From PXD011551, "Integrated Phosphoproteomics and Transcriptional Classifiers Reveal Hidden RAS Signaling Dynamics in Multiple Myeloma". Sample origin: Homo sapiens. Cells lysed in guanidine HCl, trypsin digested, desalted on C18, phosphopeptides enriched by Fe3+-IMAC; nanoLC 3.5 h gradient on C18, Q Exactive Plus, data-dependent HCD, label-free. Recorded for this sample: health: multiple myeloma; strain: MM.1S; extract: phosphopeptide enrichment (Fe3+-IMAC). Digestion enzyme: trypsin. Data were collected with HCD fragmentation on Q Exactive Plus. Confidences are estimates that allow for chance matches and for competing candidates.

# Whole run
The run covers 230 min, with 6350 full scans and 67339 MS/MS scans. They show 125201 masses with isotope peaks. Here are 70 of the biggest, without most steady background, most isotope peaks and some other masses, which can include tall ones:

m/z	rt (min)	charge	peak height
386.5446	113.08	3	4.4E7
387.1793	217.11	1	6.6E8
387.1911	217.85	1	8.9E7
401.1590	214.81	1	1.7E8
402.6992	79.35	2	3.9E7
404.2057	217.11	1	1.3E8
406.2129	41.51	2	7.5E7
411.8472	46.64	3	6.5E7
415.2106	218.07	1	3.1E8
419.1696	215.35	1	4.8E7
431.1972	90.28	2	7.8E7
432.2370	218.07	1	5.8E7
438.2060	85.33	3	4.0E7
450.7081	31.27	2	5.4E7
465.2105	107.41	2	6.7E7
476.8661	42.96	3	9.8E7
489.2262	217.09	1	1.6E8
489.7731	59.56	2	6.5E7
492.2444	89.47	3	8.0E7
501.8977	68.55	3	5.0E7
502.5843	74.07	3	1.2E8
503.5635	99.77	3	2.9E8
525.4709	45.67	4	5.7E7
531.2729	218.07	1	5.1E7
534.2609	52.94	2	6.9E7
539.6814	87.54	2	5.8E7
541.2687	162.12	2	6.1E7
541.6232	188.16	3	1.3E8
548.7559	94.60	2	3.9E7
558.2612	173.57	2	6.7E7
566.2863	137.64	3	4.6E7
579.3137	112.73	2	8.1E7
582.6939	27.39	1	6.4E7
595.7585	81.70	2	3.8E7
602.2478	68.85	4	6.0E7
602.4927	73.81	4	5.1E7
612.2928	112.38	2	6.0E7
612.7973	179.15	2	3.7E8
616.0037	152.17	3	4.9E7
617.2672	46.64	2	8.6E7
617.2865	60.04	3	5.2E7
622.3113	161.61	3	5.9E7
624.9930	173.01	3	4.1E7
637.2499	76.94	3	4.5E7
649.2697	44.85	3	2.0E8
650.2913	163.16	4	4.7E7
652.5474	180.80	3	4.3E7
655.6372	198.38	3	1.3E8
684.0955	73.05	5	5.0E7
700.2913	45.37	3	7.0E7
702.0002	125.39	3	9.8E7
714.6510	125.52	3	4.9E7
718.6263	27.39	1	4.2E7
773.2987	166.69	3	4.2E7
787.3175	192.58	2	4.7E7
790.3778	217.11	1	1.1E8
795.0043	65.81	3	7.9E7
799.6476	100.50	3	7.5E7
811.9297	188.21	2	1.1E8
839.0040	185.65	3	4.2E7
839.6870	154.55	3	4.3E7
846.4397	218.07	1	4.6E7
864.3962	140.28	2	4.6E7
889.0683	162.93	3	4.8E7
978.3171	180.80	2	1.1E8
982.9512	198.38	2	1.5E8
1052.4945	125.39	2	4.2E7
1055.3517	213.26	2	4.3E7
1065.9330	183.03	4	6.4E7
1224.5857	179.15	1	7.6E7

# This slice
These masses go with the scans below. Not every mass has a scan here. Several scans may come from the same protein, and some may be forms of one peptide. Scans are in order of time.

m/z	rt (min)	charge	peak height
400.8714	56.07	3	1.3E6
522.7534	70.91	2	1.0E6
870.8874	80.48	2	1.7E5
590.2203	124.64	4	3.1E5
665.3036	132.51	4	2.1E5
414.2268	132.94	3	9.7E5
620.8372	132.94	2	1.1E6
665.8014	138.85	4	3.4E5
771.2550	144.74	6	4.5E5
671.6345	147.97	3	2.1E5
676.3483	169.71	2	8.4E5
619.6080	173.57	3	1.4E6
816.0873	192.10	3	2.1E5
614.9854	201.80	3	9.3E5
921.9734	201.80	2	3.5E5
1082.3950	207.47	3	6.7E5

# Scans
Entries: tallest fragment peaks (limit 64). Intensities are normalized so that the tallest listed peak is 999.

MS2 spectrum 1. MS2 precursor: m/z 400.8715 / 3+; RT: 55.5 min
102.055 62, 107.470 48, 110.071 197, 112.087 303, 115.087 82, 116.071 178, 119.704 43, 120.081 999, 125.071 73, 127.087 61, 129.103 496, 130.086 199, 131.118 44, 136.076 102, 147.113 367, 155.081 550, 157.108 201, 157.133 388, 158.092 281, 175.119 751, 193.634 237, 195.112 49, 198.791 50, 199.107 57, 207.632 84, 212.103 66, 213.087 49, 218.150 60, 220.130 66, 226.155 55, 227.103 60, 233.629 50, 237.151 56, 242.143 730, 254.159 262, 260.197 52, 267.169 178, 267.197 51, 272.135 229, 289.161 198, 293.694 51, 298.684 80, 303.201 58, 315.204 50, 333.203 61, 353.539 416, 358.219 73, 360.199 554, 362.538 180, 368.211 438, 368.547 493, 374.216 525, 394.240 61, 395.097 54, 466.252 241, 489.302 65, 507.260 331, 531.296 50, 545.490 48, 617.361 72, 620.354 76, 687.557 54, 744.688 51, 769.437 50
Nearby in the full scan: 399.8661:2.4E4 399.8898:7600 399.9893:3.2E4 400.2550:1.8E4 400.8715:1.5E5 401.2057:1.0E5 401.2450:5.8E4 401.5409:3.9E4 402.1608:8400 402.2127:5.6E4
Call: RRTS(+79.97)LFANR
ID confidence: fairly confident
Not ruled out: RRT(+79.97)SLFANR (doubtful)
From: Arf-GAP with GTPase, ANK repeat and PH domain-containing protein 2 (AGAP2, Q99490)
Peak annotations under the best match:
- y1, 175.119
- y2, 289.161
- y3, 360.199
- y5, 620.354
- b2++, 157.108
- b3++, 207.632
- y1-NH3, 158.092
- y2-NH3, 272.135
- b4-H3PO4++, 242.143
- b5-H3PO4++, 298.684
- p-H3PO4+++, 368.211
- imm R-NH3, 112.087
- imm F, 120.081
- p-H3PO4+++ isotope, 368.547

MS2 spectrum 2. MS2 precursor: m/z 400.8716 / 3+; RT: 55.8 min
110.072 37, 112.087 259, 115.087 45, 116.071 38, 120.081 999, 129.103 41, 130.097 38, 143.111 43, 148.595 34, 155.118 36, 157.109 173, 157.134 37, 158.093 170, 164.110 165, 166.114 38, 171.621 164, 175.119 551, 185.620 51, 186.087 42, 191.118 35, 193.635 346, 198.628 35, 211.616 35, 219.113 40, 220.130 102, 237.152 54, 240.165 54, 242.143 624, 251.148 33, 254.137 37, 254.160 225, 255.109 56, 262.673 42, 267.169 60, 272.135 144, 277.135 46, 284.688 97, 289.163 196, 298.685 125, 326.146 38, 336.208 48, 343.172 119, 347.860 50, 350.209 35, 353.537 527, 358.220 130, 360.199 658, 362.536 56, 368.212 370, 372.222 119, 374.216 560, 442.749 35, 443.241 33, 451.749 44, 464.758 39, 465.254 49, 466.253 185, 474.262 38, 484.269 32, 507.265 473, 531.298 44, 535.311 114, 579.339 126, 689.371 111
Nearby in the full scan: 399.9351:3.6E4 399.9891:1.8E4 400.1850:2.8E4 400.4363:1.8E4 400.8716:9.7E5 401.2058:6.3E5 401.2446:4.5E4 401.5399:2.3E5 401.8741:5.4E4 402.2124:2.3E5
Same precursor as scan 1 and at about the same time. A modification may sit on another residue here, which would move the fragments between the two sites. Shared peaks include scan 1's b2++, y1, y2 and y3.
Call: RRT(+79.97)SLFANR
ID confidence: tentative
Not ruled out: RRTS(+79.97)LFANR (tentative)
From: Arf-GAP with GTPase, ANK repeat and PH domain-containing protein 2 (AGAP2, Q99490)
Peak annotations under the best match:
- y1, 175.119
- y2, 289.163
- y3, 360.199
- y4, 507.265
- y4++, 254.137
- b2++, 157.109
- y1-NH3, 158.093
- y2-NH3, 272.135
- y3-NH3, 343.172
- y6-H2O, 689.371
- b2-NH3++, 148.595
- b3-H3PO4++, 198.628
- b4-H3PO4++, 242.143
- b5-H3PO4++, 298.685
- b6-H3PO4++, 372.222
- b8-H3PO4++, 464.758
- p-H3PO4+++, 368.212
- int(AN), 186.087
- int(FA-CO), 191.118
- int(FA), 219.113
- imm R-NH3, 112.087
- imm F, 120.081

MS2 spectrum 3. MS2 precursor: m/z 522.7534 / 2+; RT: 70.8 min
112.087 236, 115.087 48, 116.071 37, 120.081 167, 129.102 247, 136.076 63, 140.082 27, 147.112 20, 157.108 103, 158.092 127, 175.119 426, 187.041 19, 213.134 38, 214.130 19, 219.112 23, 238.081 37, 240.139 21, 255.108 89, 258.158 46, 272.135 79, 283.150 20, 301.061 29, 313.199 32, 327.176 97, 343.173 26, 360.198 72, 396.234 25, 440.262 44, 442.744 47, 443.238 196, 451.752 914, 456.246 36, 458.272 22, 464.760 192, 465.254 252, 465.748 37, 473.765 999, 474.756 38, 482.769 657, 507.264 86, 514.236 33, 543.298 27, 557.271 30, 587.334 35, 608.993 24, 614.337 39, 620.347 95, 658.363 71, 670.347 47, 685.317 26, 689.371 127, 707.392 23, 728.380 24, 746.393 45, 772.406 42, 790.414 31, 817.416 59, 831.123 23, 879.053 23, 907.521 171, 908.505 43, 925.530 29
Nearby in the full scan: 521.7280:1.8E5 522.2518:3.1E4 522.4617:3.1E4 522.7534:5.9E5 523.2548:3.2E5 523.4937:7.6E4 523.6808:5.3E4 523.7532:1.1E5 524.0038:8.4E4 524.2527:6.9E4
Against scan 1, this peptide measures about 156.10 Da lighter. The peaks in common include that scan's y1, y3 and y5.
Call: RTS(+79.97)LFANR
ID confidence: fairly confident
From: Arf-GAP with GTPase, ANK repeat and PH domain-containing protein 2 (AGAP2, Q99490)
Peak annotations:
- y1, 175.119
- y3, 360.198
- y4, 507.264
- y5, 620.347
- b2, 258.158
- b5, 685.317
- y1-H2O, 157.108
- y1-NH3, 158.092
- y2-NH3, 272.135
- y3-NH3, 343.173
- y6-H3PO4, 689.371
- y7-H3PO4, 790.414
- b3-H3PO4, 327.176
- b4-H3PO4, 440.262
- b5-H3PO4, 587.334
- b6-H3PO4, 658.363
- b7-H3PO4, 772.406
- p-H3PO4++, 473.765
- p-NH3++, 514.236
- imm R-NH3, 112.087
- imm F, 120.081

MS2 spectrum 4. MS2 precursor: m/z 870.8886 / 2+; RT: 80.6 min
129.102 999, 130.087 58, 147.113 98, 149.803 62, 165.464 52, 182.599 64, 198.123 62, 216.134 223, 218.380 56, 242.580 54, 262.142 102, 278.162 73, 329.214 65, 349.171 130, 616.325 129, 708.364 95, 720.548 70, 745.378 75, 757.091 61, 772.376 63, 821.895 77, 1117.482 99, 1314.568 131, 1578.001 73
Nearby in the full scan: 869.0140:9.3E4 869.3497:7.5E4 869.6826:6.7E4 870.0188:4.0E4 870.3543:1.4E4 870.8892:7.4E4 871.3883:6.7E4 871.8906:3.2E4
Call: LSKS(+79.97)QGGEEEGPLSDK
ID confidence: leaning
Not ruled out: LS(+79.97)KSQGGEEEGPLSDK (doubtful)
From: Repressor of RNA polymerase III transcription MAF1 homolog (MAF1, Q9H063)
Peak annotations under the best match:
- y1, 147.113
- y2, 262.142
- y3, 349.171
- y6, 616.325
- y7, 745.378
- y11, 1117.482
- b3, 329.214
- y1-H2O, 129.102
- y1-NH3, 130.087
- y13-H3PO4, 1314.568
- p-H3PO4++, 821.895

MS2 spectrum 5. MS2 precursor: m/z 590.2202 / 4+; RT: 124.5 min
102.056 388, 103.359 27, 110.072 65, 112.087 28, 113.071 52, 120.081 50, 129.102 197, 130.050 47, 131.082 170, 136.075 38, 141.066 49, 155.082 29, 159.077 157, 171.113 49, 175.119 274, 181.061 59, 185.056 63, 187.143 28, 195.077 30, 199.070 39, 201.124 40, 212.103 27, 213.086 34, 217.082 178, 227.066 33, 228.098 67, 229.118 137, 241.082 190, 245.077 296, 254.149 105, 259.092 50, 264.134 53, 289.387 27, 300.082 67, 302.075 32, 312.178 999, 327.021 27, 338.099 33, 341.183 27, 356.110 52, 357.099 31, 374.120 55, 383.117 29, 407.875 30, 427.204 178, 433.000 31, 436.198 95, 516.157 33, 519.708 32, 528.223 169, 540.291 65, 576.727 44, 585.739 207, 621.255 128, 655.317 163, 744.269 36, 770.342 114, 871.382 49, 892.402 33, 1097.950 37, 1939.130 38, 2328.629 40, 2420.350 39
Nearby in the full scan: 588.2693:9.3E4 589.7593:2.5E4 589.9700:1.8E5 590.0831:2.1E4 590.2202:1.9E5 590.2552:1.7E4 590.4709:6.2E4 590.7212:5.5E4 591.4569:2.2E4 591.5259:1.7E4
Call: GTLDEEDEEADS(+79.97)DTDDIDHR isolated at M+1
ID confidence: confident
From: GPN-loop GTPase 1 (GPN1, Q9HCN4)
Peak annotations:
- y1, 175.119
- y2, 312.178
- y3, 427.204
- y4, 540.291
- y5, 655.317
- y6, 770.342
- y7, 871.382
- y7++, 436.198
- b2, 159.077
- y9-H3PO4++, 528.223
- y10-H3PO4++, 585.739
- y11-H3PO4++, 621.255
- b2-H2O, 141.066
- b3-H2O, 254.149
- a2, 131.082
- int(DT-H2O), 199.070
- int(LD-CO), 201.124
- int(DT), 217.082
- int(DE-H2O), 227.066
- int(LD), 229.118
- int(EE-H2O), 241.082
- int(DE), 245.077
- int(EE), 259.092
- int(DEE-H2O), 356.110
- int(DEE), 374.120
- imm E, 102.056
- imm H, 110.072
- imm R-NH3, 112.087

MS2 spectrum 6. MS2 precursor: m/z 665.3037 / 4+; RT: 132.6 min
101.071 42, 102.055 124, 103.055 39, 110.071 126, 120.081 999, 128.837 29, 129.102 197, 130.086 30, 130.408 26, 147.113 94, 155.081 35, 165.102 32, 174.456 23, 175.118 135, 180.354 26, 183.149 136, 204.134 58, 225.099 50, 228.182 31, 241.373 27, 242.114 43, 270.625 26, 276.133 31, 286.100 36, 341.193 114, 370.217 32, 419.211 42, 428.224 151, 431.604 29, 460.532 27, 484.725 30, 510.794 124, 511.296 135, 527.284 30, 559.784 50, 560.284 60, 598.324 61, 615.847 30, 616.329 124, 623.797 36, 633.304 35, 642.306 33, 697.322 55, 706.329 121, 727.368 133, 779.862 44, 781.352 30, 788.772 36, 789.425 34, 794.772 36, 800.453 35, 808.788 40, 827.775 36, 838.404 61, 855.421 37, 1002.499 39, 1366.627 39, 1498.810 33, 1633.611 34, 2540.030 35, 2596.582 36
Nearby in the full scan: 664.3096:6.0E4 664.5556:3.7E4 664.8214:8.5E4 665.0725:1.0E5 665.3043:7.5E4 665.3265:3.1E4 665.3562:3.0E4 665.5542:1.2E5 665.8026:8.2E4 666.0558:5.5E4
Call: RVNSNGKES(+79.97)PGSSEFFQEAVSHGK
ID confidence: tentative
Not ruled out: RVNSNGKESPGSS(+79.97)EFFQEAVSHGK (doubtful); RVNSNGKESPGS(+79.97)SEFFQEAVSHGK (doubtful); RVNS(+79.97)NGKESPGSSEFFQEAVSHGK (doubtful)
From: Mesoderm induction early response protein 1 (MIER1, Q8N108)
Peak annotations under the best match:
- y1, 147.113
- y2, 204.134
- y3, 341.193
- y4, 428.224
- y5, 527.284
- y6, 598.324
- y7, 727.368
- y8, 855.421
- y9, 1002.499
- b3, 370.217
- y1-H2O, 129.102
- y1-NH3, 130.086
- y8-NH3, 838.404
- y8-H2O++, 419.211
- b2-NH3++, 120.081
- b14-H3PO4++, 706.329
- b15-H3PO4++, 779.862
- a2, 228.182
- int(PG), 155.081
- int(SH), 225.099
- int(PGS), 242.114
- int(FQ), 276.133
- imm Q, 101.071
- imm E, 102.055
- imm H, 110.071

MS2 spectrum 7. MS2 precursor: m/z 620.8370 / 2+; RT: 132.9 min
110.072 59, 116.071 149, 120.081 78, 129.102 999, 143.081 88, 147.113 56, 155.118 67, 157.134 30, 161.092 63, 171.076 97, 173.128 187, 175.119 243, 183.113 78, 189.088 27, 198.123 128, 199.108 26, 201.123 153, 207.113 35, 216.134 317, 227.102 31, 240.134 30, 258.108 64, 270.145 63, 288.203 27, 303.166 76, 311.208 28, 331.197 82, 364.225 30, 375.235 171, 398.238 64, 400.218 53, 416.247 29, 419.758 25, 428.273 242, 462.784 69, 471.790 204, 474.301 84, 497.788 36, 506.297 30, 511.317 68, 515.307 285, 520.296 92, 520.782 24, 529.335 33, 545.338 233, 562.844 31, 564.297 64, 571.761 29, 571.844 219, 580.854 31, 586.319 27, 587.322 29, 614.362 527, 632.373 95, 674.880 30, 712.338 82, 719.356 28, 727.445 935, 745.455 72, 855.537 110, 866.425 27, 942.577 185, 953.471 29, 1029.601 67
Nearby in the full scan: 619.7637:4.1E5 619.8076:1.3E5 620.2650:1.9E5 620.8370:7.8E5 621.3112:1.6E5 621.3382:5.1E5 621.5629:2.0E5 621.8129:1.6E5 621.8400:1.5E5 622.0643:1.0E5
Call: LSSKLS(+79.97)AVSLR
ID confidence: confident
From: Sorting nexin-17 (SNX17, Q15036)
Peak annotations:
- y1, 175.119
- y2, 288.203
- y3, 375.235
- y4, 474.301
- y5, 545.338
- y6, 712.338
- y9++, 520.782
- y10++, 564.297
- b2, 201.123
- b4, 416.247
- b5, 529.335
- b9, 953.471
- y6-H3PO4, 614.362
- y7-H3PO4, 727.445
- y7-H3PO4++, 364.225
- y8-H3PO4, 855.537
- y8-H3PO4++, 428.273
- y9-H3PO4, 942.577
- y9-H3PO4++, 471.790
- y10-H3PO4, 1029.601
- y10-H3PO4++, 515.307
- b2-H2O, 183.113
- b3-H2O, 270.145
- b4-H2O, 398.238
- b5-H2O, 511.317
- a2, 173.128
- p-H3PO4++, 571.844
- int(SK-H2O), 198.123
- int(SK), 216.134
- int(SSK), 303.166

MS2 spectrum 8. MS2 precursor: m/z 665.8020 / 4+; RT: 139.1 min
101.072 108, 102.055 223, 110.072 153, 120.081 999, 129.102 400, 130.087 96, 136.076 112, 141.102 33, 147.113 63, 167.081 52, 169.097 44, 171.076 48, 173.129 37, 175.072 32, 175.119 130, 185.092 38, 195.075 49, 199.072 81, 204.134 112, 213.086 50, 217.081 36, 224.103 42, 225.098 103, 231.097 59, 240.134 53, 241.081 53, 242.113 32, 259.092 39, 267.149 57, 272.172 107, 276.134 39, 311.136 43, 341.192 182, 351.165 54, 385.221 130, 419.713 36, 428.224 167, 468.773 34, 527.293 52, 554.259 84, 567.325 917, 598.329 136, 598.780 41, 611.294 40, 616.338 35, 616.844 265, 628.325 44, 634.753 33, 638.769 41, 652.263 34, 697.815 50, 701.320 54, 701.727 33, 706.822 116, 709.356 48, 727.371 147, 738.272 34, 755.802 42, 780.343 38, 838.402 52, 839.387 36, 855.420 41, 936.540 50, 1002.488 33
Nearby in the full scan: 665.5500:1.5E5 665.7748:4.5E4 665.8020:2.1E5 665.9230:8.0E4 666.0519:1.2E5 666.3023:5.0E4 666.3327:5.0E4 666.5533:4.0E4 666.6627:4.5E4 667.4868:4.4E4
Call: RVNSN(+0.98)GKES(+79.97)PGSSEFFQEAVSHGK isolated at M+1
ID confidence: leaning
Not ruled out: RVN(+0.98)SNGKES(+79.97)PGSSEFFQEAVSHGK isolated at M+1 (doubtful)
From: Mesoderm induction early response protein 1 (MIER1, Q8N108)
Peak annotations under the best match:
- y1, 147.113
- y2, 204.134
- y3, 341.192
- y4, 428.224
- y5, 527.293
- y6, 598.329
- y7, 727.371
- y8, 855.420
- y9, 1002.488
- b14++, 755.802
- y1-H2O, 129.102
- y1-NH3, 130.087
- y7-H2O, 709.356
- y8-NH3, 838.402
- b2-NH3++, 120.081
- b5-H2O, 554.259
- b6-H2O, 611.294
- b12-H3PO4++, 598.780
- b12-H2O++, 638.769
- b14-H3PO4++, 706.822
- b15-H3PO4++, 780.343
- int(SS), 175.072
- int(SE-H2O), 199.072
- int(SE), 217.081
- int(PGS-H2O), 224.103
- int(SH), 225.098
- int(PGS), 242.113
- int(FQ), 276.134
- imm Q, 101.072
- imm E, 102.055
- imm H, 110.072

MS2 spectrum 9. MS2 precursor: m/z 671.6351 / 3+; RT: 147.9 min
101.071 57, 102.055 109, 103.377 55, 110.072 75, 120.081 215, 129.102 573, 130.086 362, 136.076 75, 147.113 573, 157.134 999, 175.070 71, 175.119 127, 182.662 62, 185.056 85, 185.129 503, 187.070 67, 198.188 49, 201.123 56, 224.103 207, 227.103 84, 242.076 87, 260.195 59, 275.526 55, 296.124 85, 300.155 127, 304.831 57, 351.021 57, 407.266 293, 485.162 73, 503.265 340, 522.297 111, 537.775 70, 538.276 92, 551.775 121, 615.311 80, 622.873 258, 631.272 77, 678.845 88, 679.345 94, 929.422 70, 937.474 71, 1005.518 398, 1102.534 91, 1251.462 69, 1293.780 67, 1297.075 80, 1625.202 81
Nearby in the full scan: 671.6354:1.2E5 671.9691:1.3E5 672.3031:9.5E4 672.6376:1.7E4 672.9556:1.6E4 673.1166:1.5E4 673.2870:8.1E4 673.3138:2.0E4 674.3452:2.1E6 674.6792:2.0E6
Call: LADSGDGAGPS(+79.97)PEEKDFLK
ID confidence: confident
From: G-patch domain and KOW motifs-containing protein (GPKOW, Q92917)
Peak annotations:
- y1, 147.113
- y2, 260.195
- y3, 407.266
- y4, 522.297
- y8, 1005.518
- y8++, 503.265
- b2, 185.129
- b3, 300.155
- y1-H2O, 129.102
- y1-NH3, 130.086
- y9-H3PO4++, 537.775
- y13-H3PO4++, 678.845
- a2, 157.134
- int(AD), 187.070
- int(PE), 227.103
- imm E, 102.055
- imm F, 120.081
- y9-H3PO4++ isotope, 538.276
- y13-H3PO4++ isotope, 679.345

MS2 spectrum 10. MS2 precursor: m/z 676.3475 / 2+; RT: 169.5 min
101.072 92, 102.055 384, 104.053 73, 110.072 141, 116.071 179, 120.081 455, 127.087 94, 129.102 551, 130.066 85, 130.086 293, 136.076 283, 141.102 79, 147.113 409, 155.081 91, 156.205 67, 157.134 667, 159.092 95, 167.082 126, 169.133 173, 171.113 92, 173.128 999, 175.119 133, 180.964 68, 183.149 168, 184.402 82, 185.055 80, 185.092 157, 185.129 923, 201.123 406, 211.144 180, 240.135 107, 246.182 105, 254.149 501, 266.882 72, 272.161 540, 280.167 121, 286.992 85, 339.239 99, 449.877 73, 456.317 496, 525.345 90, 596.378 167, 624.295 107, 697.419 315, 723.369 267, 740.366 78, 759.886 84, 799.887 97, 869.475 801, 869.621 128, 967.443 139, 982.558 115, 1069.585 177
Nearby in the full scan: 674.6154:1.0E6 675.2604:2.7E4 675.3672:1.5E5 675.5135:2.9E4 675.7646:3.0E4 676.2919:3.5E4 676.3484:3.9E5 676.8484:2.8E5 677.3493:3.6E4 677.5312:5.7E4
Call: LASLGDTAS(+79.97)PLVK
ID confidence: confident
From: Rho GTPase-activating protein 11A (ARHGAP11A, Q6P4F7)
Peak annotations:
- y1, 147.113
- y2, 246.182
- y4, 456.317
- y9, 967.443
- b2, 185.129
- b3, 272.161
- y1-H2O, 129.102
- y1-NH3, 130.086
- y5-H3PO4, 525.345
- y6-H3PO4, 596.378
- y7-H3PO4, 697.419
- y9-H3PO4, 869.475
- y10-H3PO4, 982.558
- y11-H3PO4, 1069.585
- b3-H2O, 254.149
- a2, 157.134
- int(LG), 171.113
- int(SL-CO), 173.128
- int(PL-CO), 183.149
- int(SL), 201.123
- int(PL), 211.144

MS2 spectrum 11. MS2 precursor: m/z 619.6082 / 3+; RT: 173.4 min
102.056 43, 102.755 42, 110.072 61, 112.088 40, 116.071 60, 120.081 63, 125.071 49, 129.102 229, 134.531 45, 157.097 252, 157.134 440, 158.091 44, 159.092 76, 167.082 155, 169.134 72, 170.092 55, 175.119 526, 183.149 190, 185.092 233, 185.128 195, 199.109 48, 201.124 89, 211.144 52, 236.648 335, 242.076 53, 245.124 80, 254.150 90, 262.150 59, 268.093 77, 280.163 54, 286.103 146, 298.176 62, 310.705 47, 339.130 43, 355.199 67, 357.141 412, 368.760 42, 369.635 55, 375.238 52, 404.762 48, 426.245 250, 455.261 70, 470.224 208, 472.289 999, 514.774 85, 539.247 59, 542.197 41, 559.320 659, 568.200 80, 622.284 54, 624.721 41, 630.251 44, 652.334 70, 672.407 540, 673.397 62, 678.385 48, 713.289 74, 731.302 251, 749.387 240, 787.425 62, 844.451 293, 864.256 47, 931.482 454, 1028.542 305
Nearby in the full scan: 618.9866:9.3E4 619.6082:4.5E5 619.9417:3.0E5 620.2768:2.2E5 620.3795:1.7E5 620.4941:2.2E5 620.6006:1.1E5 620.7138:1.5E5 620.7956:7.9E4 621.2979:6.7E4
Call: ALS(+79.97)TDC(+57.02)TPSGDLSPLSR
ID confidence: leaning
Not ruled out: ALST(+79.97)DC(+57.02)TPSGDLSPLSR (doubtful)
From: Arf-GAP with GTPase, ANK repeat and PH domain-containing protein 2 (AGAP2, Q99490)
Peak annotations under the best match:
- y1, 175.119
- y2, 262.150
- y3, 375.238
- y4, 472.289
- y4++, 236.648
- y5, 559.320
- y5++, 280.163
- y6, 672.407
- y7, 787.425
- y8, 844.451
- y9, 931.482
- y10, 1028.542
- y10++, 514.774
- b2, 185.128
- b5, 568.200
- y1-NH3, 158.091
- y2-NH3, 245.124
- y4-NH3, 455.261
- b3-H3PO4, 254.150
- b4-H3PO4, 355.199
- b5-H3PO4, 470.224
- b6-H3PO4, 630.251
- b7-H3PO4, 731.302
- a2, 157.134
- int(PS-CO), 157.097
- int(PS-H2O), 167.082
- int(PL-CO), 183.149
- int(PS), 185.092
- int(TP), 199.109
- int(LS), 201.124
- int(PL), 211.144
- int(LSP), 298.176
- int(PSGD), 357.141
- imm R-NH3, 112.088

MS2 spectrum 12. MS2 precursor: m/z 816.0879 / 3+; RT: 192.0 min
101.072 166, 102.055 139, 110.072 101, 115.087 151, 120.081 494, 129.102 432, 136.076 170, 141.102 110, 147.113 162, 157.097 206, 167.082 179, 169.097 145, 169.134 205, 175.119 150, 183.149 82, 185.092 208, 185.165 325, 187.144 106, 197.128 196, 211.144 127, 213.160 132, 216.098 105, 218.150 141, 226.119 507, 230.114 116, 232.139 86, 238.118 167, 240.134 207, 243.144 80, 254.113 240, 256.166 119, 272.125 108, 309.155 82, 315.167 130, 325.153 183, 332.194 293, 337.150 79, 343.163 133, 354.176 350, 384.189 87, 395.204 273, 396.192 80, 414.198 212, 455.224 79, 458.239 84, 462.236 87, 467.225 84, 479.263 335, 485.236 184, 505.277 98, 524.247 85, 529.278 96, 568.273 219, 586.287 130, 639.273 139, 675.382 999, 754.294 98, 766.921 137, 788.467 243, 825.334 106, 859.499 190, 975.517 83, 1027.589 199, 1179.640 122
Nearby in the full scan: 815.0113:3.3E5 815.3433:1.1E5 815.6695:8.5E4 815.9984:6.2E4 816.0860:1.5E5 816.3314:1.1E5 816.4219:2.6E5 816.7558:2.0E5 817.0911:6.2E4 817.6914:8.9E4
Call: VLPSSAAATPQQTS(+79.97)PAALPVFNAK
ID confidence: leaning
Not ruled out: VLPSSAAATPQQT(+79.97)SPAALPVFNAK (doubtful); VLPSSAAAT(+79.97)PQQTSPAALPVFNAK (doubtful)
From: Enhancer of polycomb homolog 1 (EPC1, Q9H2F5)
Peak annotations under the best match:
- y1, 147.113
- y2, 218.150
- y3, 332.194
- y4, 479.263
- y4++, 240.134
- y6, 675.382
- y7, 788.467
- y8, 859.499
- y10, 1027.589
- b2, 213.160
- y1-H2O, 129.102
- y3-NH3, 315.167
- y4-NH3, 462.236
- a2, 185.165
- int(SAA), 230.114
- int(PSS-H2O), 254.113
- int(AAL), 256.166
- int(PSS), 272.125
- int(PSSA), 343.163
- int(PQQ), 354.176
- int(PSSAA), 414.198
- int(TPQQ), 455.224
- int(PVFN), 458.239
- int(PSSAAA), 485.236
- int(PVFNA), 529.278
- imm Q, 101.072
- imm F, 120.081

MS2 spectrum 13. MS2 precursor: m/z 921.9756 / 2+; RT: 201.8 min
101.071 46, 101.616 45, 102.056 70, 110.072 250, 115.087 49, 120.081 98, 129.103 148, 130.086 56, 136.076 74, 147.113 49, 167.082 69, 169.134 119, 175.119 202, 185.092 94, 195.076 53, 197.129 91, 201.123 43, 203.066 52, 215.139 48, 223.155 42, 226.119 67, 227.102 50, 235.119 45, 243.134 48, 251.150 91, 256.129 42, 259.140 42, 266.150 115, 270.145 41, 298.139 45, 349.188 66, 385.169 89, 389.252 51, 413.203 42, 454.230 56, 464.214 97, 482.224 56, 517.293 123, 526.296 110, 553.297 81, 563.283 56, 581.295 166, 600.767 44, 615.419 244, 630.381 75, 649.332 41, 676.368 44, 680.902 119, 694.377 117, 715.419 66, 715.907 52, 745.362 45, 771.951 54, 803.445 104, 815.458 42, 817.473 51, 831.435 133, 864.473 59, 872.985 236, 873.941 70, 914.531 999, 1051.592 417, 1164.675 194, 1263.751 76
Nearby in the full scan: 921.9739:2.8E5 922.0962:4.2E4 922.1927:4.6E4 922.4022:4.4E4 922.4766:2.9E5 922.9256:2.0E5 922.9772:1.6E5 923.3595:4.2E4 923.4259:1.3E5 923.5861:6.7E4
Call: DSLS(+79.97)PVLHPSDLILTR
ID confidence: confident
From: GPN-loop GTPase 1 (GPN1, Q9HCN4)
Peak annotations:
- y1, 175.119
- y3, 389.252
- y5, 615.419
- y7, 817.473
- y8, 914.531
- y9, 1051.592
- y9++, 526.296
- y10, 1164.675
- y11, 1263.751
- y12++, 680.902
- b2, 203.066
- y2-NH3, 259.140
- y9-H2O++, 517.293
- y13-H3PO4++, 715.419
- y14-H3PO4++, 771.951
- b3-H2O, 298.139
- b4-H3PO4, 385.169
- b5-H3PO4, 482.224
- b6-H3PO4, 581.295
- b7-H3PO4, 694.377
- b8-H3PO4, 831.435
- p-H3PO4++, 872.985
- int(PS-H2O), 167.082
- int(PV-CO), 169.134
- int(PS), 185.092
- int(PV), 197.129
- int(SL), 201.123
- int(LT), 215.139
- int(LH-CO), 223.155
- int(HP), 235.119
- int(LH), 251.150
- int(PSDL), 413.203
- imm H, 110.072

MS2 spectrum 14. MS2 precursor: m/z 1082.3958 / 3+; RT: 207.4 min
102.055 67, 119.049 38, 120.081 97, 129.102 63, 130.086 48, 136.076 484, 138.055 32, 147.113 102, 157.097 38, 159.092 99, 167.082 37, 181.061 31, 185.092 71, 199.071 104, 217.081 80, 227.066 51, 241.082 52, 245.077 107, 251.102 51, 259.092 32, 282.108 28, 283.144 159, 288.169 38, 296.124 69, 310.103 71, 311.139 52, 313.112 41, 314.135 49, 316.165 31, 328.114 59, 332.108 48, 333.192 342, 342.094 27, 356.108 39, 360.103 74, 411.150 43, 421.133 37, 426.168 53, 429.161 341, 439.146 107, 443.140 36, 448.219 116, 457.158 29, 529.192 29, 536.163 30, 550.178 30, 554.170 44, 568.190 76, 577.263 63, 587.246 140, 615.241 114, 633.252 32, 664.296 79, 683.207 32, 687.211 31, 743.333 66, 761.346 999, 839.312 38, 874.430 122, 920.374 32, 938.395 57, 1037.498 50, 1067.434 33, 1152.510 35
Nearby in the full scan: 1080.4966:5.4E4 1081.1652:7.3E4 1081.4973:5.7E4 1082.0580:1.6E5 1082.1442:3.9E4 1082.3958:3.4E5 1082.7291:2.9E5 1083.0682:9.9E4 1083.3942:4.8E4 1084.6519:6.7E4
Call: YFDTNS(+79.97)EVEEES(+79.97)EEDEDYIPSEDWK isolated at M+1
ID confidence: leaning
Not ruled out: YFDT(+79.97)NSEVEEES(+79.97)EEDEDYIPSEDWK isolated at M+1 (doubtful)
From: Mesoderm induction early response protein 1 (MIER1, Q8N108)
Peak annotations under the best match:
- y1, 147.113
- y2, 333.192
- y3, 448.219
- y4, 577.263
- y5, 664.296
- y6, 761.346
- y7, 874.430
- y8, 1037.498
- y9, 1152.510
- b2, 311.139
- b3, 426.168
- y1-H2O, 129.102
- y1-NH3, 130.086
- y2-NH3, 316.165
- y6-H2O, 743.333
- b7-H3PO4, 839.312
- b8-H3PO4, 938.395
- b9-H3PO4, 1067.434
- a2, 283.144
- int(PS-CO), 157.097
- int(PS-H2O), 167.082
- int(PS), 185.092
- int(DT-H2O), 199.071
- int(DT), 217.081
- int(ED-H2O), 227.066
- int(EE-H2O), 241.082
- int(ED), 245.077
- int(EE), 259.092
- int(PSE-H2O), 296.124
- int(PSE), 314.135
- int(SED), 332.108
- int(DED-H2O), 342.094
- int(DED), 360.103
- int(PSED), 429.161
- int(PSEDW), 615.241
- imm E, 102.055
- imm F, 120.081
- imm Y, 136.076
- imm W, 159.092

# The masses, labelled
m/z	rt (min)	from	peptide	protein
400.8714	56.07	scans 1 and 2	RRTS(+79.97)LFANR (site uncertain)	AGAP2
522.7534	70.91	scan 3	RTS(+79.97)LFANR	AGAP2
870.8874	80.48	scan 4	LSKS(+79.97)QGGEEEGPLSDK (site uncertain)	MAF1
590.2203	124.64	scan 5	GTLDEEDEEADS(+79.97)DTDDIDHR isolated at M+1	GPN1
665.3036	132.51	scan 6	RVNSNGKES(+79.97)PGSSEFFQEAVSHGK (site uncertain)	MIER1
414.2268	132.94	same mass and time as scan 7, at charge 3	LSSKLS(+79.97)AVSLR	SNX17
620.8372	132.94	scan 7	LSSKLS(+79.97)AVSLR	SNX17
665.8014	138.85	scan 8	RVNSN(+0.98)GKES(+79.97)PGSSEFFQEAVSHGK isolated at M+1 (uncertain)	MIER1
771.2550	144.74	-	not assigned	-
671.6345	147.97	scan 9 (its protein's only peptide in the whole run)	LADSGDGAGPS(+79.97)PEEKDFLK	GPKOW (rests on one peptide)
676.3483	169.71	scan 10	LASLGDTAS(+79.97)PLVK	ARHGAP11A
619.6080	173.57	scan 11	ALS(+79.97)TDC(+57.02)TPSGDLSPLSR (site uncertain)	AGAP2
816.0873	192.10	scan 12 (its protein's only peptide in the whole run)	VLPSSAAATPQQTS(+79.97)PAALPVFNAK (site uncertain)	EPC1 (rests on one peptide)
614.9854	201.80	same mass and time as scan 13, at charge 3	DSLS(+79.97)PVLHPSDLILTR	GPN1
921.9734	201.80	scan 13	DSLS(+79.97)PVLHPSDLILTR	GPN1
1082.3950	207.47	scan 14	YFDTNS(+79.97)EVEEES(+79.97)EEDEDYIPSEDWK isolated at M+1 (site uncertain)	MIER1

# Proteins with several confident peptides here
- Scans 1, 2, 3 and 11: 3 peptides of Arf-GAP with GTPase, ANK repeat and PH domain-containing protein 2 (AGAP2, Q99490). These scans cover residues 645-653 and 806-822 of its 1192 residues.
- Scans 5 and 13: 2 peptides of GPN-loop GTPase 1 (GPN1, Q9HCN4). These scans cover residues 311-346 of its 374 residues.
- Scans 6, 8 and 14: 2 peptides of Mesoderm induction early response protein 1 (MIER1, Q8N108). These scans cover residues 155-179 and 480-503 of its 512 residues.